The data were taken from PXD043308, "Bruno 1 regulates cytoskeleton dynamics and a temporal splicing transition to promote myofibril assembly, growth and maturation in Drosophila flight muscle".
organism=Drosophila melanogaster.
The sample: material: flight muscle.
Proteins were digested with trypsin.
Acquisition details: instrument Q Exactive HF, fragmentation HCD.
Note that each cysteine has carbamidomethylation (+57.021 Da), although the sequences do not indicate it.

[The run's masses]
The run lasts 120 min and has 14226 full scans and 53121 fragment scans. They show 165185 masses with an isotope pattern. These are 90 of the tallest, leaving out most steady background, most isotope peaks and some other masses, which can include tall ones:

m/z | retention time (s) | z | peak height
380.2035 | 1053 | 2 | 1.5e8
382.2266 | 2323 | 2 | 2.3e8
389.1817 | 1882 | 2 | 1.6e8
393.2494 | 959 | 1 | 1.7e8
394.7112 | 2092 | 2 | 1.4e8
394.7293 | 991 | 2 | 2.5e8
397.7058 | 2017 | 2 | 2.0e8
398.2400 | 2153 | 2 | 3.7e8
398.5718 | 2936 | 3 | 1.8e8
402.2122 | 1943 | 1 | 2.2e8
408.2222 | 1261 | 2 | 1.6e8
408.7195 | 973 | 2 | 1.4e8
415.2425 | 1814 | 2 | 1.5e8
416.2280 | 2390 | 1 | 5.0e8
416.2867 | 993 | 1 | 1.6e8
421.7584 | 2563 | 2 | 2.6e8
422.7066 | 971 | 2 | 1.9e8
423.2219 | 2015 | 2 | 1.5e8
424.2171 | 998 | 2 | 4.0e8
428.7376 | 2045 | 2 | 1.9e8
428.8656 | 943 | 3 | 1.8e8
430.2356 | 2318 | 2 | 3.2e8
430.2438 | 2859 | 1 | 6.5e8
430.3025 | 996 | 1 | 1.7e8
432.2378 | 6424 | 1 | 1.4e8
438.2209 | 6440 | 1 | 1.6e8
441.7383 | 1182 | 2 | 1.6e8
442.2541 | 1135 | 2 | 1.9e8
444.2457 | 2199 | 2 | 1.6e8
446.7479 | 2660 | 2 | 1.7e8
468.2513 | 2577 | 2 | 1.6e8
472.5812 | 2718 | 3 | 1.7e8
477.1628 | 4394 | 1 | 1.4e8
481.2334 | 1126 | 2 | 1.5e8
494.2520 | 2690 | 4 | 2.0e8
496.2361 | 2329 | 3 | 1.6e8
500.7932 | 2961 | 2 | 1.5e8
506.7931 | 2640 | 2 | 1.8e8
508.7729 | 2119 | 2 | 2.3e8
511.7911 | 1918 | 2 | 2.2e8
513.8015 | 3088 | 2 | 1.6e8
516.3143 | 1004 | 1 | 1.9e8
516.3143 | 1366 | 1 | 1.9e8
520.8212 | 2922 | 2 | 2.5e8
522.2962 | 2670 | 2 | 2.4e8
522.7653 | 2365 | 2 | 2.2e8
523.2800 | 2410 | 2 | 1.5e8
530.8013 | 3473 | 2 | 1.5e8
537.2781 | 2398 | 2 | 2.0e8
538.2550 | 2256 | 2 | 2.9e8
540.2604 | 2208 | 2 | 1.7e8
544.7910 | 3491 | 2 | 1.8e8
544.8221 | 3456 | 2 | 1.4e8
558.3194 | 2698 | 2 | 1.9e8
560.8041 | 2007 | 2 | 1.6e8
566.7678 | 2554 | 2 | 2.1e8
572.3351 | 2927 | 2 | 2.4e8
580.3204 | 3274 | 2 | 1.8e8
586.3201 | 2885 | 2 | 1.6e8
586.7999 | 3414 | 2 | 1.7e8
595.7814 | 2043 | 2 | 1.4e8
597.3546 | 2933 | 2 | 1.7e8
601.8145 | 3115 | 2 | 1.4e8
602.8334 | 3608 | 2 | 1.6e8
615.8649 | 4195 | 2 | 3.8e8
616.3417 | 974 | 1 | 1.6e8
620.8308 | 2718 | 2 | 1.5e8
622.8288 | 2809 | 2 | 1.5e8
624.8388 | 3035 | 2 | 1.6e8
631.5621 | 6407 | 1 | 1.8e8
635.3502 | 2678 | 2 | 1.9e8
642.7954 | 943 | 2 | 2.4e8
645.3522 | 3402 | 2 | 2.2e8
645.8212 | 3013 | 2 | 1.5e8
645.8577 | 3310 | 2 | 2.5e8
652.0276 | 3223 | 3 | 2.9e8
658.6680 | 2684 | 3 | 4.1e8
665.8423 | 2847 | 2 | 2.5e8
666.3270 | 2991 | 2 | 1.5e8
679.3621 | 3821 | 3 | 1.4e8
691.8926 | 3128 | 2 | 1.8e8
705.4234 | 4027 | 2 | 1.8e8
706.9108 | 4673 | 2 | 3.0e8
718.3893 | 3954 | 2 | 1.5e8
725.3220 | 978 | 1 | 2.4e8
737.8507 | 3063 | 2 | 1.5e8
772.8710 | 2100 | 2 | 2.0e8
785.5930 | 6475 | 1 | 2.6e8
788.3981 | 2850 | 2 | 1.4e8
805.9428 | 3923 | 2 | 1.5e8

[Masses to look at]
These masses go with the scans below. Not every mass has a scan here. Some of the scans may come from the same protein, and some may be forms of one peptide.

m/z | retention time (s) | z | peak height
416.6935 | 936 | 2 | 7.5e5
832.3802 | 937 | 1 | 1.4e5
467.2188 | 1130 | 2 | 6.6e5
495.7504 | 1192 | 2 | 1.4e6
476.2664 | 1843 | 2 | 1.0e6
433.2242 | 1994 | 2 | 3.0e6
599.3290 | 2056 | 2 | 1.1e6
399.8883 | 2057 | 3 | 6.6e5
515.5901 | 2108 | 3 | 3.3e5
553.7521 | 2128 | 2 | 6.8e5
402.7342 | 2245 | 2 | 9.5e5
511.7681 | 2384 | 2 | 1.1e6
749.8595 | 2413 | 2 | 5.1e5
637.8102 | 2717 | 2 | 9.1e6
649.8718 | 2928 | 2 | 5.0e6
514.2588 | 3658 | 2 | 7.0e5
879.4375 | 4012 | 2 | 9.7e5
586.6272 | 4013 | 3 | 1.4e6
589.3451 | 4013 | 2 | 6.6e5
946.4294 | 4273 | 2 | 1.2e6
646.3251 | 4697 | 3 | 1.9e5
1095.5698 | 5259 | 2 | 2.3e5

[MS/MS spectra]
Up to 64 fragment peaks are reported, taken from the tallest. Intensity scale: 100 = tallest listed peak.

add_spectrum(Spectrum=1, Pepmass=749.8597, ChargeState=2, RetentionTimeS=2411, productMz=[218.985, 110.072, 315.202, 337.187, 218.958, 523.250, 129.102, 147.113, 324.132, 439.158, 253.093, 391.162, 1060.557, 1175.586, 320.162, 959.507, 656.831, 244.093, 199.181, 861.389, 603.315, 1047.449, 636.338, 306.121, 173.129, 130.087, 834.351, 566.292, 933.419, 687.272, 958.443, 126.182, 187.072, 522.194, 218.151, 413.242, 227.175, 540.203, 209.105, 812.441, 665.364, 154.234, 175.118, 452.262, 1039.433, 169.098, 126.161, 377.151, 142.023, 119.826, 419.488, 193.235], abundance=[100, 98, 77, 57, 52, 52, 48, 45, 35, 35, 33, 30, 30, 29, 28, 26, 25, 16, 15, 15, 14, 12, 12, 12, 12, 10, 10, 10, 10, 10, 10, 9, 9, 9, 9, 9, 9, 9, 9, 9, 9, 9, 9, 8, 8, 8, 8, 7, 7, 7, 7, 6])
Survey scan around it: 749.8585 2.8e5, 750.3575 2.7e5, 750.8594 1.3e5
What it could be:
1. DAHDTFFVNHPAK, confident, 99%
Source protein: Phenylalanine--tRNA ligase alpha subunit (alpha-PheRS, Q9W3J5)
Annotated peaks:
147.113	y1 +K
218.151	y2 +A
315.202	y3 +P
452.262	y4 +H
665.364	y6 +VN
812.441	y7 +F
959.507	y8 +F
1060.557	y9 +T
1175.586	y10 +D
656.831	y11^2 +H
187.072	b2 +DA
324.132	b3 +H
439.158	b4 +D
540.203	b5 +T
687.272	b6 +F
834.351	b7 +F
933.419	b8 +V
1047.449	b9 +N
129.102	y1-H2O
130.087	y1-NH3
306.121	b3-H2O
522.194	b5-H2O
169.098	PA internal
209.105	AH internal
253.093	HD internal
110.072	imm(H)

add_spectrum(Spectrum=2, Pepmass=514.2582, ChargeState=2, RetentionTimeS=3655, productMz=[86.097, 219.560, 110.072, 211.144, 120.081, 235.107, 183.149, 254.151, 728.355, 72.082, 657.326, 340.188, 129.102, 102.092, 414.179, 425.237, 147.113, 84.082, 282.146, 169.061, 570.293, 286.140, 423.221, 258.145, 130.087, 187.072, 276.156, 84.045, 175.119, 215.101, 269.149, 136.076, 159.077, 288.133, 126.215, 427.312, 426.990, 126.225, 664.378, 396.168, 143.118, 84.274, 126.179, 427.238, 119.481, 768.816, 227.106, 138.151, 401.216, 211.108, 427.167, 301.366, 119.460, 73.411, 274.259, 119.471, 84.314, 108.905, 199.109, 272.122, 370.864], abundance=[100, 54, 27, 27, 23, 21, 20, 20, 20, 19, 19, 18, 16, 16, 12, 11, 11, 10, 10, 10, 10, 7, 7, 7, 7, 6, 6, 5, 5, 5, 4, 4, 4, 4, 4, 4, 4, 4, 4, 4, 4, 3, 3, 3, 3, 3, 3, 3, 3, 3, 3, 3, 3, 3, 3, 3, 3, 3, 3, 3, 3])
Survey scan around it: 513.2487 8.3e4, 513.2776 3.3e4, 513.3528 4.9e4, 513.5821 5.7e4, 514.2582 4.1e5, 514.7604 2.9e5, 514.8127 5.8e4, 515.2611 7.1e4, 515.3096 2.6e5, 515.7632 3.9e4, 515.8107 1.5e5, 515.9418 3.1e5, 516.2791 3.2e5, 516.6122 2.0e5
What it could be:
1. EGIASFFEK, confident, 99%
Source protein: Enoyl-CoA hydratase domain-containing protein 3, mitochondrial (Dmel\CG6984, Q7K1C3)
Annotated peaks:
147.113	y1 +K
276.156	y2 +E
423.221	y3 +F
570.293	y4 +F
657.326	y5 +S
728.355	y6 +A
187.072	b2 +EG
129.102	y1-H2O
130.087	y1-NH3
258.145	y2-H2O
169.061	b2-H2O
282.146	b3-H2O
159.077	a2
84.045	imm(E-H2O)
84.082	imm(K-NH3)
86.097	imm(L/I)
120.081	imm(F)

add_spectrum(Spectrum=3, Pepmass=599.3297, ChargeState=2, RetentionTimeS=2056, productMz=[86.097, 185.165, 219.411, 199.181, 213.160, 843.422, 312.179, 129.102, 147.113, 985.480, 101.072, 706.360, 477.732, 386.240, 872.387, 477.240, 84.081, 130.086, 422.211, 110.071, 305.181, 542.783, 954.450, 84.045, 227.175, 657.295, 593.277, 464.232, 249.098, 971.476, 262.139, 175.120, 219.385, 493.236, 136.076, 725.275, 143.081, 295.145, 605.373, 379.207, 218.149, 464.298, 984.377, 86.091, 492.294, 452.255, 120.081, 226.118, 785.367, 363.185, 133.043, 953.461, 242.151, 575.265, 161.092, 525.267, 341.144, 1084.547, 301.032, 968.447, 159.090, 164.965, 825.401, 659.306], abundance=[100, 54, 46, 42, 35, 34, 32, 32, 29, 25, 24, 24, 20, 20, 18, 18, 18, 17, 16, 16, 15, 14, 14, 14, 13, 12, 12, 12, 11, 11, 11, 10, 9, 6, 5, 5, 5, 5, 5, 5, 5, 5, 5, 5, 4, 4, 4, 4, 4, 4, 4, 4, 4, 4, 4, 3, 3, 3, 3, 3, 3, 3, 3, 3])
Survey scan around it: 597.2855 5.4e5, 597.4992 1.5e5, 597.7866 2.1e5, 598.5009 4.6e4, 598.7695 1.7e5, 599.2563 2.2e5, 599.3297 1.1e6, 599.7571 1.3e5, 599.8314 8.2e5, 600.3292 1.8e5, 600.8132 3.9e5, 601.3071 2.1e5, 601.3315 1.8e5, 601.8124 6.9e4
What it could be:
1. ILQHLETTDK, confident, 99%
Source protein: Phenylalanine--tRNA ligase alpha subunit (alpha-PheRS, Q9W3J5)
Annotated peaks:
147.113	y1 +K
262.139	y2 +D
363.185	y3 +T
464.232	y4 +T
593.277	y5 +E
706.360	y6 +L
843.422	y7 +H
422.211	y7^2
971.476	y8 +Q
1084.547	y9 +L
542.783	y9^2
227.175	b2 +IL
492.294	b4 +QH
605.373	b5 +L
129.102	y1-H2O
130.086	y1-NH3
575.265	y5-H2O
825.401	y7-H2O
953.461	y8-H2O
954.450	y8-NH3
477.240	y8-H2O^2
477.732	y8-NH3^2
199.181	a2
464.298	a4
242.151	LQ internal
379.207	LQH internal
84.045	imm(E-H2O)
84.081	imm(K-NH3)
86.097	imm(L/I)
101.072	imm(Q)
110.071	imm(H)

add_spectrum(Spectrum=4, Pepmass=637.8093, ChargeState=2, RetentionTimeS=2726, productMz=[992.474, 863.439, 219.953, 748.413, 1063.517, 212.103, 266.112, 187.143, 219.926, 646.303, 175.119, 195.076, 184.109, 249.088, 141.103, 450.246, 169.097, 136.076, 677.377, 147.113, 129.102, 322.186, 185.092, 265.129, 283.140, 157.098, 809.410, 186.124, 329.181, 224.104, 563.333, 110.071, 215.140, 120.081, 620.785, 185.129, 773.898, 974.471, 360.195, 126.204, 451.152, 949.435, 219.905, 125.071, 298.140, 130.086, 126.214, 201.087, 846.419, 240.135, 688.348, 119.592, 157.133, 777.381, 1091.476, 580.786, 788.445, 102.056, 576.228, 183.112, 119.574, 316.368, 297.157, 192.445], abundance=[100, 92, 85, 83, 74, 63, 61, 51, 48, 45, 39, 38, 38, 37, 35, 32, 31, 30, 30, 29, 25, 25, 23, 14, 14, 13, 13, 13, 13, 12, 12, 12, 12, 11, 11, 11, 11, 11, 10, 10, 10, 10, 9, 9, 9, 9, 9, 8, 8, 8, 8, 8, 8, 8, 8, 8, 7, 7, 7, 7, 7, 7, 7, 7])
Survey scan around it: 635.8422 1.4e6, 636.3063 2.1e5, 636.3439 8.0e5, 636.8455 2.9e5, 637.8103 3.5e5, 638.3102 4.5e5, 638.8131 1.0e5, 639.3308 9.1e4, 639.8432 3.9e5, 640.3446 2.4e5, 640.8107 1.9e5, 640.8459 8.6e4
What it could be:
1. NPAEDANIQFR, confident, 99%
Source protein: GH07340p (Dmel\CG7556, Q9VWL4)
Annotated peaks:
175.119	y1 +R
322.186	y2 +F
450.246	y3 +Q
563.333	y4 +I
677.377	y5 +N
748.413	y6 +A
863.439	y7 +D
992.474	y8 +E
1063.517	y9 +A
580.786	y10^2 +P
212.103	b2 +NP
283.140	b3 +A
846.419	y7-NH3
974.471	y8-H2O
195.076	b2-NH3
265.129	b3-H2O
266.112	b3-NH3
184.109	a2
141.103	PA-CO internal
169.097	PA internal
201.087	AE internal
298.140	PAE internal
102.056	imm(E)
120.081	imm(F)

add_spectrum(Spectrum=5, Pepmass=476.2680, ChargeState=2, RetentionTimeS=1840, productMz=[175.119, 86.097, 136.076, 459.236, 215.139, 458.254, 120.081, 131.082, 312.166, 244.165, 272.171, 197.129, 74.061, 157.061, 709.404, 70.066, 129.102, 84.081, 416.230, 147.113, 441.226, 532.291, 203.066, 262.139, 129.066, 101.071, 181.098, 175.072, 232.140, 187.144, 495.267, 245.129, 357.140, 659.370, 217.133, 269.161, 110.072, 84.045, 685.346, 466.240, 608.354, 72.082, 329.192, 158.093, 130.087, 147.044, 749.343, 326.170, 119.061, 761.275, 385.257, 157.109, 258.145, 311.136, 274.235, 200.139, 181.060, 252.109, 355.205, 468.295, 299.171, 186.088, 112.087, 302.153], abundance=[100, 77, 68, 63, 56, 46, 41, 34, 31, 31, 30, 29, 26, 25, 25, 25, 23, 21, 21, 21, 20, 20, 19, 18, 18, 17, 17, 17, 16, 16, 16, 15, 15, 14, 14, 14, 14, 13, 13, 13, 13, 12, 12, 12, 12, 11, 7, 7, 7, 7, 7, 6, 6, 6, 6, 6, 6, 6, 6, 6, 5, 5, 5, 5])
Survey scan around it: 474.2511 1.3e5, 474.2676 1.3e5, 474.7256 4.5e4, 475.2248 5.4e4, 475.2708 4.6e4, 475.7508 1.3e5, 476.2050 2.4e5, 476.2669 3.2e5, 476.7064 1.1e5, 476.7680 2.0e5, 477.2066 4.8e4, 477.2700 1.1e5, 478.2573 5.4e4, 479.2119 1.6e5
What it could be:
1. EITLNHPK, confident, 98%
Source protein: Enoyl-CoA hydratase domain-containing protein 3, mitochondrial (Dmel\CG6984, Q7K1C3)
Annotated peaks:
147.113	y1 +K
244.165	y2 +P
495.267	y4 +NH
608.354	y5 +L
709.404	y6 +T
355.205	y6^2
129.102	y1-H2O
130.087	y1-NH3
326.170	b3-H2O
215.139	a2
466.240	TLNH internal
70.066	imm(P)
74.061	imm(T)
84.045	imm(E-H2O)
84.081	imm(K-NH3)
86.097	imm(L/I)
110.072	imm(H)

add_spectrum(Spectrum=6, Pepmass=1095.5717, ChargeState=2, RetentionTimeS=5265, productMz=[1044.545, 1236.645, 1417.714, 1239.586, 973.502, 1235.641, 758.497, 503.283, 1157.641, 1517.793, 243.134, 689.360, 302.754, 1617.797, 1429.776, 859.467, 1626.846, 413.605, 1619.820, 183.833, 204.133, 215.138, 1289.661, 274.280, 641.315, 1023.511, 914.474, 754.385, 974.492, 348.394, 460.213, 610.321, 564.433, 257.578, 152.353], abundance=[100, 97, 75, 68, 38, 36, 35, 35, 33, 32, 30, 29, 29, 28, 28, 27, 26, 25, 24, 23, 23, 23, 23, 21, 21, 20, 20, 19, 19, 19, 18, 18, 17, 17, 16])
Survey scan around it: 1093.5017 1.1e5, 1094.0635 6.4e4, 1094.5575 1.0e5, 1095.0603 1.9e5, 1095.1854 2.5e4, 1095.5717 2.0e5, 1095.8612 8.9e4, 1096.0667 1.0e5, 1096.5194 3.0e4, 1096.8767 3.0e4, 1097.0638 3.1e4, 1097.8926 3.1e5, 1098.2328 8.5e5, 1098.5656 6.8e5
What it could be:
1. LETDLTVEMLANGLWDQLK at M+1, probable, 90%
Source protein: Phenylalanine--tRNA ligase alpha subunit (alpha-PheRS, Q9W3J5)
Annotated peaks:
503.283	y4
689.360	y5 +W
859.467	y7 +GL
973.502	y8 +N
1044.545	y9 +A
1157.641	y10 +L
1417.714	y12 +EM
243.134	b2 +LE
914.474	y16-H2O^2
215.138	a2

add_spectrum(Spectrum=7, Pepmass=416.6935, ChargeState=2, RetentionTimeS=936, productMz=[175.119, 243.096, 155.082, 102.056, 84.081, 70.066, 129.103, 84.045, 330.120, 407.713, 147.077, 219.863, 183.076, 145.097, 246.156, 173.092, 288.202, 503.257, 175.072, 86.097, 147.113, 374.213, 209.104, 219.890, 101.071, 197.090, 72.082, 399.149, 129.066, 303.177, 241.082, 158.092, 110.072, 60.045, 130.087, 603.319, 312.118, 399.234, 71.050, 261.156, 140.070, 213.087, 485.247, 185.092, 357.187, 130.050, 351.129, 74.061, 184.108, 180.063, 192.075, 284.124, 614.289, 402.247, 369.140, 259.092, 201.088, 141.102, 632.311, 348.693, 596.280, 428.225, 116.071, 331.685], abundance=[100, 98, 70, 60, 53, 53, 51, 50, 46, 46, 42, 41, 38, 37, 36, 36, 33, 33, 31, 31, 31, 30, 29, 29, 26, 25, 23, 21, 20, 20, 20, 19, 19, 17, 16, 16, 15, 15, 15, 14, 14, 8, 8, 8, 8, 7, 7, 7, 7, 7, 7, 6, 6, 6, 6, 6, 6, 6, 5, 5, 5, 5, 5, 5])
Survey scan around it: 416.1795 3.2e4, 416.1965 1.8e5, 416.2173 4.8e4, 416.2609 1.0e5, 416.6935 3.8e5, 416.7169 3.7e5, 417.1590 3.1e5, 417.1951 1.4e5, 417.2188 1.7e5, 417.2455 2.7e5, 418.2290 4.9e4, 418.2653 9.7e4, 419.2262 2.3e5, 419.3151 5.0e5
What it could be:
1. EAEEQAR, confident, 99%
Source protein: GH07340p (Dmel\CG7556, Q9VWL4)
Annotated peaks:
175.119	y1 +R
246.156	y2 +A
374.213	y3 +Q
503.257	y4 +E
201.088	b2 +EA
158.092	y1-NH3
357.187	y3-NH3
485.247	y4-H2O
614.289	y5-H2O
183.076	b2-H2O
312.118	b3-H2O
102.056	a1
173.092	a2
84.045	imm(E-H2O)
101.071	imm(Q)

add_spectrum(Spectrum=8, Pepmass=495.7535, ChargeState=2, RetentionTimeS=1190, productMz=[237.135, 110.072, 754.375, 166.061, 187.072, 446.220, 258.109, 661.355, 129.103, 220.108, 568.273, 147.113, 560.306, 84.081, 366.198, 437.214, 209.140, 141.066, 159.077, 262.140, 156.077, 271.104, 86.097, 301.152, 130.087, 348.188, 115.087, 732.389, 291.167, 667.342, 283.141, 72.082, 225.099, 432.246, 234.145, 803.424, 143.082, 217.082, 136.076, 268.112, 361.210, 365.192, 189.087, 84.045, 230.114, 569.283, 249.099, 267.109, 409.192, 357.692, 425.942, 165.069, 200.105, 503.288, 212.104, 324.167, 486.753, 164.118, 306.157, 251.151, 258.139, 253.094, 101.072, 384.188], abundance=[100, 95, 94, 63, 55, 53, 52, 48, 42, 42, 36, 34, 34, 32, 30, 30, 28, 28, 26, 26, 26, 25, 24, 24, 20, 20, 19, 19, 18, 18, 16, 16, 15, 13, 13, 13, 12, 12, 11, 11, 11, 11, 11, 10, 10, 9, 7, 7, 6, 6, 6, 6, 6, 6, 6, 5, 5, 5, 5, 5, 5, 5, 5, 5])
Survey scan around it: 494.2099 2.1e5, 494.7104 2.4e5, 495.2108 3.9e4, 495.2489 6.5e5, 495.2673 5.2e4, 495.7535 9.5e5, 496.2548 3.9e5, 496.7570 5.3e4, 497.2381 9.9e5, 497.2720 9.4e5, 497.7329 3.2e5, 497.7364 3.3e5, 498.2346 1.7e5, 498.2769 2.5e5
What it could be:
1. VHSVGGYGSK, confident, 99%
Source protein: Phenylalanine--tRNA ligase alpha subunit (alpha-PheRS, Q9W3J5)
Annotated peaks:
147.113	y1 +K
234.145	y2 +S
291.167	y3 +G
568.273	y6 +GGY
667.342	y7 +V
754.375	y8 +S
446.220	y9^2 +H
237.135	b2 +VH
324.167	b3 +S
129.103	y1-H2O
130.087	y1-NH3
437.214	y9-H2O^2
306.157	b3-H2O
209.140	a2
486.753	parent-H2O^2
225.099	HS internal
301.152	SVGG internal
72.082	imm(V)
84.081	imm(K-NH3)
110.072	imm(H)
136.076	imm(Y)

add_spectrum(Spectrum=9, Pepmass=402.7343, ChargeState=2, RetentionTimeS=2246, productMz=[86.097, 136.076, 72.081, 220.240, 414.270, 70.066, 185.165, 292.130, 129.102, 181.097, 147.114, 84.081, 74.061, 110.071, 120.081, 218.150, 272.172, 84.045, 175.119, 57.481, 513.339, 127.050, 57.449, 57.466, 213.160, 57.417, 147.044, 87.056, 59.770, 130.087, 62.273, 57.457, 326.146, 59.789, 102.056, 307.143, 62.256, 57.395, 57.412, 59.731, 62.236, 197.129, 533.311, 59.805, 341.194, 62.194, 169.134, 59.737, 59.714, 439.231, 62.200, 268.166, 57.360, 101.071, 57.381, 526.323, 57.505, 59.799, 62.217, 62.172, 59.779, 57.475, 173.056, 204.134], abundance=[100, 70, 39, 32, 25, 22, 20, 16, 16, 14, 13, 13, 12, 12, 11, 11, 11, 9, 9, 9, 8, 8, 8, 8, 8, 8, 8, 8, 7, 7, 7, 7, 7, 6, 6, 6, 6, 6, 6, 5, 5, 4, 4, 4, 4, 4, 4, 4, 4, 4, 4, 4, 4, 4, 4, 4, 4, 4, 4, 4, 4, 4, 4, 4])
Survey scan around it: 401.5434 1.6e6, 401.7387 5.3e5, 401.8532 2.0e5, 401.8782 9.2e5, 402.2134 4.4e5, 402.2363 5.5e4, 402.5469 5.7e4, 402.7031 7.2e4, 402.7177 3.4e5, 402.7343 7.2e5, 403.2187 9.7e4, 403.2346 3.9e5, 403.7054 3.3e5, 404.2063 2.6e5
What it could be:
1. YQVPVAK, possible, 50%
Source protein: Nimrod C3 (NimC3, Q9VJU2), if the peptide is right
Annotated peaks:
147.114	y1 +K
218.150	y2 +A
414.270	y4 +PV
513.339	y5 +V
292.130	b2 +YQ
129.102	y1-H2O
130.087	y1-NH3
268.166	PVA internal
70.066	imm(P)
72.081	imm(V)
84.045	imm(Q-NH3)
84.081	imm(K-NH3)
101.071	imm(Q)
136.076	imm(Y)

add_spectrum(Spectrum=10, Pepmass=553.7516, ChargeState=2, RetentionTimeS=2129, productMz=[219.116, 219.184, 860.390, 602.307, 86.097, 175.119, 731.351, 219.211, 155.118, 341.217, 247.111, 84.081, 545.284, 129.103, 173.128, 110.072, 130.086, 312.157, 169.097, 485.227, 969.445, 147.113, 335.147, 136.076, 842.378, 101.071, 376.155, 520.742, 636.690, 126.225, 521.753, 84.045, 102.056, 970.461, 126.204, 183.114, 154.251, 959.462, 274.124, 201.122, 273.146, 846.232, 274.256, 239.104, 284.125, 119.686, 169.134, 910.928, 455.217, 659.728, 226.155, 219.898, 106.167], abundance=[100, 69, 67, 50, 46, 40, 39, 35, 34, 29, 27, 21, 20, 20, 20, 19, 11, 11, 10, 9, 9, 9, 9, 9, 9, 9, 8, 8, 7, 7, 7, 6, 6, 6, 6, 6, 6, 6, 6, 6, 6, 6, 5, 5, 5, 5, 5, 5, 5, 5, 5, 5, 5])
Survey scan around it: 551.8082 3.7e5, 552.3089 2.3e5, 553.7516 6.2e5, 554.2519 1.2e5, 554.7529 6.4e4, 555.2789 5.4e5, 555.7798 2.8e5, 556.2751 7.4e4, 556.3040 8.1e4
What it could be:
1. M[+15.9949]VEEGPICR, confident, 99%
Source protein: Phenylalanine--tRNA ligase alpha subunit (alpha-PheRS, Q9W3J5)
Annotated peaks:
175.119	y1 +R
335.147	y2 +C
545.284	y4 +PI
273.146	y4^2
602.307	y5 +G
731.351	y6 +E
860.390	y7 +E
959.462	y8 +V
247.111	b2 +M[+15.9949]V
376.155	b3 +E
842.378	y7-H2O
183.114	b2-CH4SO
312.157	b3-CH4SO
219.116	a2
521.753	parent-CH4SO^2
274.124	IC internal
284.125	EGP internal
84.045	imm(E-H2O)
86.097	imm(L/I)
102.056	imm(E)

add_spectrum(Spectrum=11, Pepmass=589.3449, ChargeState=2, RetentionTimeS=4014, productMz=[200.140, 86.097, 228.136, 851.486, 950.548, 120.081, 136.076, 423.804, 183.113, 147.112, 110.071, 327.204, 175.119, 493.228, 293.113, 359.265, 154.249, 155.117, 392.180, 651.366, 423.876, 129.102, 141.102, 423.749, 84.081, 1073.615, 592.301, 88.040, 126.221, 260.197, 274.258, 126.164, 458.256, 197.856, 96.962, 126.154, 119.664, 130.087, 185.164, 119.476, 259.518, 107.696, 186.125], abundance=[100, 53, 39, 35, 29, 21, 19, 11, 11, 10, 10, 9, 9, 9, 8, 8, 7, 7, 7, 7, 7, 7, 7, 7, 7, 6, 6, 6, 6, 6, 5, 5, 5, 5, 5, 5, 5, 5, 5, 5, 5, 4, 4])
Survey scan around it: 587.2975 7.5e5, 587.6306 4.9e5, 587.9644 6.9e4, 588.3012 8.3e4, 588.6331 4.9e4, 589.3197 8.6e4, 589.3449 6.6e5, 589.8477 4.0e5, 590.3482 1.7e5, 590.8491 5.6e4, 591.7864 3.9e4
What it could be:
1. NLVSIYEVLK, confident, 99%
Source protein: GH07340p (Dmel\CG7556, Q9VWL4)
Annotated peaks:
147.112	y1 +K
260.197	y2 +L
359.265	y3 +V
651.366	y5 +YE
851.486	y7 +SI
950.548	y8 +V
228.136	b2 +NL
327.204	b3 +V
129.102	y1-H2O
130.087	y1-NH3
200.140	a2
293.113	YE internal
392.180	YEV internal
493.228	SIYE internal
84.081	imm(K-NH3)
86.097	imm(L/I)
136.076	imm(Y)

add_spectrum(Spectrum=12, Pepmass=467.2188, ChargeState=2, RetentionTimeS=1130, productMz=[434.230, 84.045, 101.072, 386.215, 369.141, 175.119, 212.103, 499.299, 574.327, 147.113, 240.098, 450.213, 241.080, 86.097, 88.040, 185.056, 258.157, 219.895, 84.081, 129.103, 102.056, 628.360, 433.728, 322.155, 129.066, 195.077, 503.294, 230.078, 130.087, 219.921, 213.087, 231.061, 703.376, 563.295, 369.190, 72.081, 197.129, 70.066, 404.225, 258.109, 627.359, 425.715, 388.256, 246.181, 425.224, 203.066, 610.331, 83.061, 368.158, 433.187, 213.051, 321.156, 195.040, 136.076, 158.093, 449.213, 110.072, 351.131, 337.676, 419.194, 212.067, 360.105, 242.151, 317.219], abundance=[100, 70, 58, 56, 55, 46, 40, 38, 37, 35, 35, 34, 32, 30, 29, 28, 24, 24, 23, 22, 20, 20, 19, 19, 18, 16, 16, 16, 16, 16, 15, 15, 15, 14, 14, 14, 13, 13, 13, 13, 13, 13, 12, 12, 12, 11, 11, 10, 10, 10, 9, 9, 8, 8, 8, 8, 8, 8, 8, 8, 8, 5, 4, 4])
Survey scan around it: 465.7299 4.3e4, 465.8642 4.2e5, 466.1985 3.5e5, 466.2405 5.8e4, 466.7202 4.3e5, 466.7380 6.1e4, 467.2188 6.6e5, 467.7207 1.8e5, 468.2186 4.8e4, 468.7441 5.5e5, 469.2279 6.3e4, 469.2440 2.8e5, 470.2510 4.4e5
What it could be:
1. DDEAVQTR, confident, 99%
Source protein: Protein phosphatase 1 regulatory subunit 12B (Mbs, M9NEB2)
Annotated peaks:
175.119	y1 +R
404.225	y3 +QT
503.294	y4 +V
574.327	y5 +A
703.376	y6 +E
231.061	b2 +DD
360.105	b3 +E
158.093	y1-NH3
258.157	y2-H2O
386.215	y3-H2O
213.051	b2-H2O
88.040	a1
203.066	a2
72.081	imm(V)
84.045	imm(E-H2O)
101.072	imm(Q)
102.056	imm(E)

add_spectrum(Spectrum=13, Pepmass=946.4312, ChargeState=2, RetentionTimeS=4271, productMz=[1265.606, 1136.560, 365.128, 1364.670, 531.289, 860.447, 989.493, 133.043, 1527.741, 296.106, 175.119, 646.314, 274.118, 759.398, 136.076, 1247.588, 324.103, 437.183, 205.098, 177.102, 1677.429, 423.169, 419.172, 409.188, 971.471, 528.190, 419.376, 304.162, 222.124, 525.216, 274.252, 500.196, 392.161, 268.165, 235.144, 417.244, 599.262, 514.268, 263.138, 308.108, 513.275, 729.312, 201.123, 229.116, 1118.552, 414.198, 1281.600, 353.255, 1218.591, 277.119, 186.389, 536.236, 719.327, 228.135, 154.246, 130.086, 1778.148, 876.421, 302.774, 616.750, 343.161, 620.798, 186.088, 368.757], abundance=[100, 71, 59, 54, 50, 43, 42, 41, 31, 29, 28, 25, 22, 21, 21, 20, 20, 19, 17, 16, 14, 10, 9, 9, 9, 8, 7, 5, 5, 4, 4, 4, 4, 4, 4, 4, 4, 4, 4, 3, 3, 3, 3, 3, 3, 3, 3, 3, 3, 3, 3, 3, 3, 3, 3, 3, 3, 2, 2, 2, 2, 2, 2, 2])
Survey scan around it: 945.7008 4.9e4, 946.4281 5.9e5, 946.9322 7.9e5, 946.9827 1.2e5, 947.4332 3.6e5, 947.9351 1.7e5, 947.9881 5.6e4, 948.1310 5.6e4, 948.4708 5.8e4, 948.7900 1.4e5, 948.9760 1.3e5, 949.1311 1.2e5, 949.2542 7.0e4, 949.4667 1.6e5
What it could be:
1. GFCYVEFETLDNLER, confident, 99%
Source protein: Eukaryotic translation initiation factor 4H (eIF4H1, X2JC79)
Annotated peaks:
175.119	y1 +R
304.162	y2 +E
417.244	y3 +L
531.289	y4 +N
646.314	y5 +D
759.398	y6 +L
860.447	y7 +T
989.493	y8 +E
1136.560	y9 +F
1265.606	y10 +E
1364.670	y11 +V
1527.741	y12 +Y
205.098	b2 +GF
365.128	b3 +C
528.190	b4 +Y
513.275	y4-H2O
514.268	y4-NH3
971.471	y8-H2O
1118.552	y9-H2O
1247.588	y10-H2O
177.102	a2
500.196	a4
228.135	NL internal
235.144	YV-CO internal
263.138	YV internal
277.119	EF internal
296.106	CY-CO internal
308.108	FC internal
324.103	CY internal
343.161	LDN internal
423.169	CYV internal
133.043	imm(C(cam))
136.076	imm(Y)

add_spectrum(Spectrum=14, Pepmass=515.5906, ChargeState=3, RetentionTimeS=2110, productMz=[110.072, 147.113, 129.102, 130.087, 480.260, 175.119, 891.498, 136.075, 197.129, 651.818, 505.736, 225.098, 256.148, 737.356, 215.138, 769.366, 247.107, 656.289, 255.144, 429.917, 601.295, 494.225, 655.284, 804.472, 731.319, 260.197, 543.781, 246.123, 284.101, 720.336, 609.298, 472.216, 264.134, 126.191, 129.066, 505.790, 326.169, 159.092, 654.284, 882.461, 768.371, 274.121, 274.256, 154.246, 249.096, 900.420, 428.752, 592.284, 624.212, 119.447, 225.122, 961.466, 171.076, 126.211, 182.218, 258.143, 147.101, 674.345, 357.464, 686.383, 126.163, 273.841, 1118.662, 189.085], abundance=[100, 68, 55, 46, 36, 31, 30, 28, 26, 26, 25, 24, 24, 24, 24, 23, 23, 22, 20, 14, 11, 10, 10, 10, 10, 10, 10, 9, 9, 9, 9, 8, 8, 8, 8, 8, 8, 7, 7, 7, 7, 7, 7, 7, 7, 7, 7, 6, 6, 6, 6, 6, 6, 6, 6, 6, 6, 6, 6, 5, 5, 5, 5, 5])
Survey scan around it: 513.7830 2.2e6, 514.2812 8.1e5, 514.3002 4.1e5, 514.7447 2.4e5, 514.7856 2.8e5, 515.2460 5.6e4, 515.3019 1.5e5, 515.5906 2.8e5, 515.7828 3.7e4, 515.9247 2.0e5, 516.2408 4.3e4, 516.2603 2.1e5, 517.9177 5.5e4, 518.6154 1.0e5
What it could be:
1. ELTDDDAVRPASQK, confident, 99%
Source protein: GH07340p (Dmel\CG7556, Q9VWL4)
Annotated peaks:
147.113	y1 +K
428.752	y8^2
543.781	y10^2 +DD
601.295	y11^2 +D
651.818	y12^2 +T
592.284	b11^2
129.102	y1-H2O
130.087	y1-NH3
258.143	y2-NH3
225.122	b2-H2O
326.169	b3-H2O
215.138	a2
Probably co-isolated: QYQEGTFR, 2+, precursor 514.74. Ions: y1 175.119, y4 480.260, y5 609.298, y6 737.356, y7 900.420

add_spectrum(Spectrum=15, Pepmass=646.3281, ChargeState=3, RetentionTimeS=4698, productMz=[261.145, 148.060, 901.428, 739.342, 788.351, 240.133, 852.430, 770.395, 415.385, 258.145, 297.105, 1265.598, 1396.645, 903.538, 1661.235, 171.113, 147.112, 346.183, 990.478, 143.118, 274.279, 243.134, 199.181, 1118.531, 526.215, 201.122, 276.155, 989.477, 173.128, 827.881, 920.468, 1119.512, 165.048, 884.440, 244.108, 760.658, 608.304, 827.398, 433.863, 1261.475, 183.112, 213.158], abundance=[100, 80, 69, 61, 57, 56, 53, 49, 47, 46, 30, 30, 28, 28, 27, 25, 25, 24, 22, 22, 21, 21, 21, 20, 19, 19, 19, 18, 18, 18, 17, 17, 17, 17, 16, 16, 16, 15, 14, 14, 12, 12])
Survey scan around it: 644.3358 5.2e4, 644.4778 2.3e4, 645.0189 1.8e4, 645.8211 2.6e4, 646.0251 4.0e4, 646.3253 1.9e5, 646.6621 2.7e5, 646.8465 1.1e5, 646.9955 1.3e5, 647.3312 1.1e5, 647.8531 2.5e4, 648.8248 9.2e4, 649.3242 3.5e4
What it could be:
1. LGIGTVMFEHIMNFAEK, confident, 99%
Source protein: Probable N-acetyltransferase san (san, Q9NHD5)
Annotated peaks:
147.112	y1 +K
276.155	y2 +E
608.304	y5 +NFA
739.342	y6 +M
852.430	y7 +I
1118.531	y9 +EH
1265.598	y10 +F
1396.645	y11 +M
827.398	y14^2 +GTV
171.113	b2 +LG
258.145	y2-H2O
143.118	a2

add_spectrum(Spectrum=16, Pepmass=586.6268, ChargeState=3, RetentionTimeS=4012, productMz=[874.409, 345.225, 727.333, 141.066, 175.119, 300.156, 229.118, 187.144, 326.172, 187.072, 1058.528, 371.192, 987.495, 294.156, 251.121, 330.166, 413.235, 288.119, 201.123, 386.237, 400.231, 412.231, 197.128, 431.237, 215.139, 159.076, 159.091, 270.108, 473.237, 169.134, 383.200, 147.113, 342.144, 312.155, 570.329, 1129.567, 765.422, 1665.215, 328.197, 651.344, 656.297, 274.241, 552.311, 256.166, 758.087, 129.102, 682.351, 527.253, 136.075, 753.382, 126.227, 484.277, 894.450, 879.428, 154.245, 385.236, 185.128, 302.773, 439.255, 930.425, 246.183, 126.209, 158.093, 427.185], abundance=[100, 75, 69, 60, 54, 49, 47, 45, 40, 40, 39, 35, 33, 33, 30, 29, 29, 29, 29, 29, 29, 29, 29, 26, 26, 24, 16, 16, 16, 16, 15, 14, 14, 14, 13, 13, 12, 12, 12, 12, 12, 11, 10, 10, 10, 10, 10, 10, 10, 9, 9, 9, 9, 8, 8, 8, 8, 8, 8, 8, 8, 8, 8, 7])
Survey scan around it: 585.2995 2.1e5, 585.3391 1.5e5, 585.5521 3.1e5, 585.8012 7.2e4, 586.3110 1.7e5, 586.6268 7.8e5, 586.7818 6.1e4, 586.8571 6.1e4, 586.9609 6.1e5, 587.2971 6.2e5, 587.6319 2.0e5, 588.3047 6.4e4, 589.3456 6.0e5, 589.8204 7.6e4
What it could be:
1. ADTLDLAALFAEDHQK, confident, 99%
Source protein: Phenylalanine--tRNA ligase alpha subunit (alpha-PheRS, Q9W3J5)
Annotated peaks:
147.113	y1 +K
412.231	y3 +HQ
527.253	y4 +D
656.297	y5 +E
727.333	y6 +A
874.409	y7 +F
987.495	y8 +L
1058.528	y9 +A
1129.567	y10 +A
187.072	b2 +AD
288.119	b3 +T
129.102	y1-H2O
270.108	b3-H2O
753.382	b8-H2O
159.076	a2
256.166	LAA internal
300.156	DLA internal
312.155	DTL-H2O internal
330.166	DTL internal
371.192	DLAA internal

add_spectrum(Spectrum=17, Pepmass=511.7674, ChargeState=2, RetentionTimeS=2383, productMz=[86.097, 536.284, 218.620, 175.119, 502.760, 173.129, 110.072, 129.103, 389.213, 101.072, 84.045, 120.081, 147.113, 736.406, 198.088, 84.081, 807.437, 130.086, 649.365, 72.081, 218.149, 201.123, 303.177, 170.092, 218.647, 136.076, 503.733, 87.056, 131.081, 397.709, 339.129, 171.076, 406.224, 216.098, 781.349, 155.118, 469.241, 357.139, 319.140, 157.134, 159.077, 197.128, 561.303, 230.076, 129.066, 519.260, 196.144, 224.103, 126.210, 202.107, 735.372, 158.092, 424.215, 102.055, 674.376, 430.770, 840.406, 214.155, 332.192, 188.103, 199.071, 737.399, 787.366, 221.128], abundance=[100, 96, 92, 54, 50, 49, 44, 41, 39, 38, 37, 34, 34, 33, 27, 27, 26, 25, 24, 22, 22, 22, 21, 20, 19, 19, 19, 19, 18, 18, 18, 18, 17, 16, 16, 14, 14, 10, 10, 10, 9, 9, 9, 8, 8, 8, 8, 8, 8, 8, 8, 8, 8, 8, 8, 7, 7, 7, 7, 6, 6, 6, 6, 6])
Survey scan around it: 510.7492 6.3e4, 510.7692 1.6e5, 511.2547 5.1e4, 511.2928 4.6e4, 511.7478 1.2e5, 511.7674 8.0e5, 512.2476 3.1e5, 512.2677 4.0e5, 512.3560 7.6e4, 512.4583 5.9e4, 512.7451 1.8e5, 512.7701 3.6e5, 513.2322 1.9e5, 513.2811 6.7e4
What it could be:
1. QSASIFGNAK, confident, 99%
Source protein: Eukaryotic translation initiation factor 4H (eIF4H1, X2JC79)
Annotated peaks:
147.113	y1 +K
218.149	y2 +A
332.192	y3 +N
389.213	y4 +G
536.284	y5 +F
649.365	y6 +I
736.406	y7 +S
807.437	y8 +A
216.098	b2 +QS
129.103	y1-H2O
130.086	y1-NH3
201.123	y2-NH3
519.260	y5-NH3
198.088	b2-H2O
199.071	b2-NH3
357.139	b4-NH3
469.241	b5-H2O
787.366	b8-H2O
101.072	a1
188.103	a2
502.760	parent-H2O^2
131.081	SA-CO internal
159.077	SA internal
319.140	FGN internal
84.045	imm(Q-NH3)
84.081	imm(K-NH3)
86.097	imm(L/I)
87.056	imm(N)
120.081	imm(F)

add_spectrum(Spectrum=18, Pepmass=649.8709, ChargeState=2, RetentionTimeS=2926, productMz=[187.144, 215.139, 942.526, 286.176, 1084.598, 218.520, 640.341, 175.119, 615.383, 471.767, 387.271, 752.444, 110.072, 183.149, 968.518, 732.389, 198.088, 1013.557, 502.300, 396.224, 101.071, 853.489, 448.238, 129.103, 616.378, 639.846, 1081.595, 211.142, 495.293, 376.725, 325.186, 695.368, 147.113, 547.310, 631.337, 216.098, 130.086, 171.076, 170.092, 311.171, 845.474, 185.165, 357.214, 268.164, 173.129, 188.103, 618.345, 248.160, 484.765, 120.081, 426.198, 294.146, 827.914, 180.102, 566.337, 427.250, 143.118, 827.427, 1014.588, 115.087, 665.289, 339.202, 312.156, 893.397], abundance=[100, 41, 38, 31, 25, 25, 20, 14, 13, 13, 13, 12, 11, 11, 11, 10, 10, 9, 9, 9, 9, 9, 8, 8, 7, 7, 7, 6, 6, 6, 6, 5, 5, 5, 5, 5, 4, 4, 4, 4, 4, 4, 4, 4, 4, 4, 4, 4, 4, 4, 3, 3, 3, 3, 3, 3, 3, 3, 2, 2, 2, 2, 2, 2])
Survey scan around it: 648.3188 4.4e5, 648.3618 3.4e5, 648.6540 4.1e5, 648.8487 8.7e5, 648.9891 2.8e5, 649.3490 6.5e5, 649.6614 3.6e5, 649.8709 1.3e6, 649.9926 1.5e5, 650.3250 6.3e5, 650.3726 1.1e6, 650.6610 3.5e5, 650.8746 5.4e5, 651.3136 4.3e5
What it could be:
1. TIAAPINAVAETK, confident, 99%
Source protein: Eukaryotic translation initiation factor 4H (eIF4H1, X2JC79)
Annotated peaks:
147.113	y1 +K
248.160	y2 +T
448.238	y4 +AE
547.310	y5 +V
618.345	y6 +A
732.389	y7 +N
845.474	y8 +I
942.526	y9 +P
471.767	y9^2
1013.557	y10 +A
1084.598	y11 +A
215.139	b2 +TI
286.176	b3 +A
357.214	b4 +A
129.103	y1-H2O
130.086	y1-NH3
268.164	b3-H2O
339.202	b4-H2O
187.144	a2
183.149	PI-CO internal
211.142	PI internal
325.186	PIN internal
396.224	APIN internal
495.293	PINAV internal
Probably co-isolated: QSIDTHLDLVR, 2+, precursor 648.85. Ions: y1 175.119, b2 216.098, y3 387.271, y4 502.300, y5 615.383, y6 752.444, y7 853.489, y8 968.518, y9 1081.595

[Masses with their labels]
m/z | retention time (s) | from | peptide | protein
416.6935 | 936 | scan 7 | EAEEQAR | GH07340p (Q9VWL4)
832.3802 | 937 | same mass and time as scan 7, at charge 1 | EAEEQAR | GH07340p (Q9VWL4)
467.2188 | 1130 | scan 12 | DDEAVQTR | Mbs
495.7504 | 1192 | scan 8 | VHSVGGYGSK | alpha-PheRS
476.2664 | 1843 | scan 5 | EITLNHPK | Enoyl-CoA hydratase domain-containing protein 3, mitochondrial (Q7K1C3)
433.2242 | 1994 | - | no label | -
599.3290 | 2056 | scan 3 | ILQHLETTDK | alpha-PheRS
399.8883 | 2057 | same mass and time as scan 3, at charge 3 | ILQHLETTDK | alpha-PheRS
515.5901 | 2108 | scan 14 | ELTDDDAVRPASQK | GH07340p (Q9VWL4)
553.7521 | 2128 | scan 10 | M[+15.9949]VEEGPICR | alpha-PheRS
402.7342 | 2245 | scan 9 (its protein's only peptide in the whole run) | YQVPVAK (uncertain) | NimC3, if the peptide is right (rests on one peptide)
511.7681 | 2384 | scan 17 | QSASIFGNAK | eIF4H1
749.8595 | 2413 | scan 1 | DAHDTFFVNHPAK | alpha-PheRS
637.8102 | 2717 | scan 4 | NPAEDANIQFR | GH07340p (Q9VWL4)
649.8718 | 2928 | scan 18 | TIAAPINAVAETK | eIF4H1
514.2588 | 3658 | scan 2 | EGIASFFEK | Enoyl-CoA hydratase domain-containing protein 3, mitochondrial (Q7K1C3)
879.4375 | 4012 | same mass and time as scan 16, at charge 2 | ADTLDLAALFAEDHQK | alpha-PheRS
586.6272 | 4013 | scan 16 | ADTLDLAALFAEDHQK | alpha-PheRS
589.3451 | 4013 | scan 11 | NLVSIYEVLK | GH07340p (Q9VWL4)
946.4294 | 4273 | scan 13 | GFCYVEFETLDNLER | eIF4H1
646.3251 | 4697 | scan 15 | LGIGTVMFEHIMNFAEK | san
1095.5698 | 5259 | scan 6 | LETDLTVEMLANGLWDQLK at M+1 | alpha-PheRS

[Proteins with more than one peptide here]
- Scans 1, 3, 6, 8, 10 and 16: 6 peptides of Phenylalanine--tRNA ligase alpha subunit (alpha-PheRS, Q9W3J5). These scans cover residues 9-34, 187-205, 271-283, 298-307 and 486-494 of its 498 residues.
- Scans 2 and 5: 2 peptides of Enoyl-CoA hydratase domain-containing protein 3, mitochondrial (Dmel\CG6984, Q7K1C3). These scans cover residues 44-51 and 269-277 of its 285 residues.
- Scans 4, 7, 11 and 14: 4 peptides of GH07340p (Dmel\CG7556, Q9VWL4). These scans cover residues 72-92, 241-247 and 283-296 of its 522 residues.
- Scans 13, 17 and 18: 3 peptides of Eukaryotic translation initiation factor 4H (eIF4H1, X2JC79). These scans cover residues 70-84 and 347-369 of its 388 residues.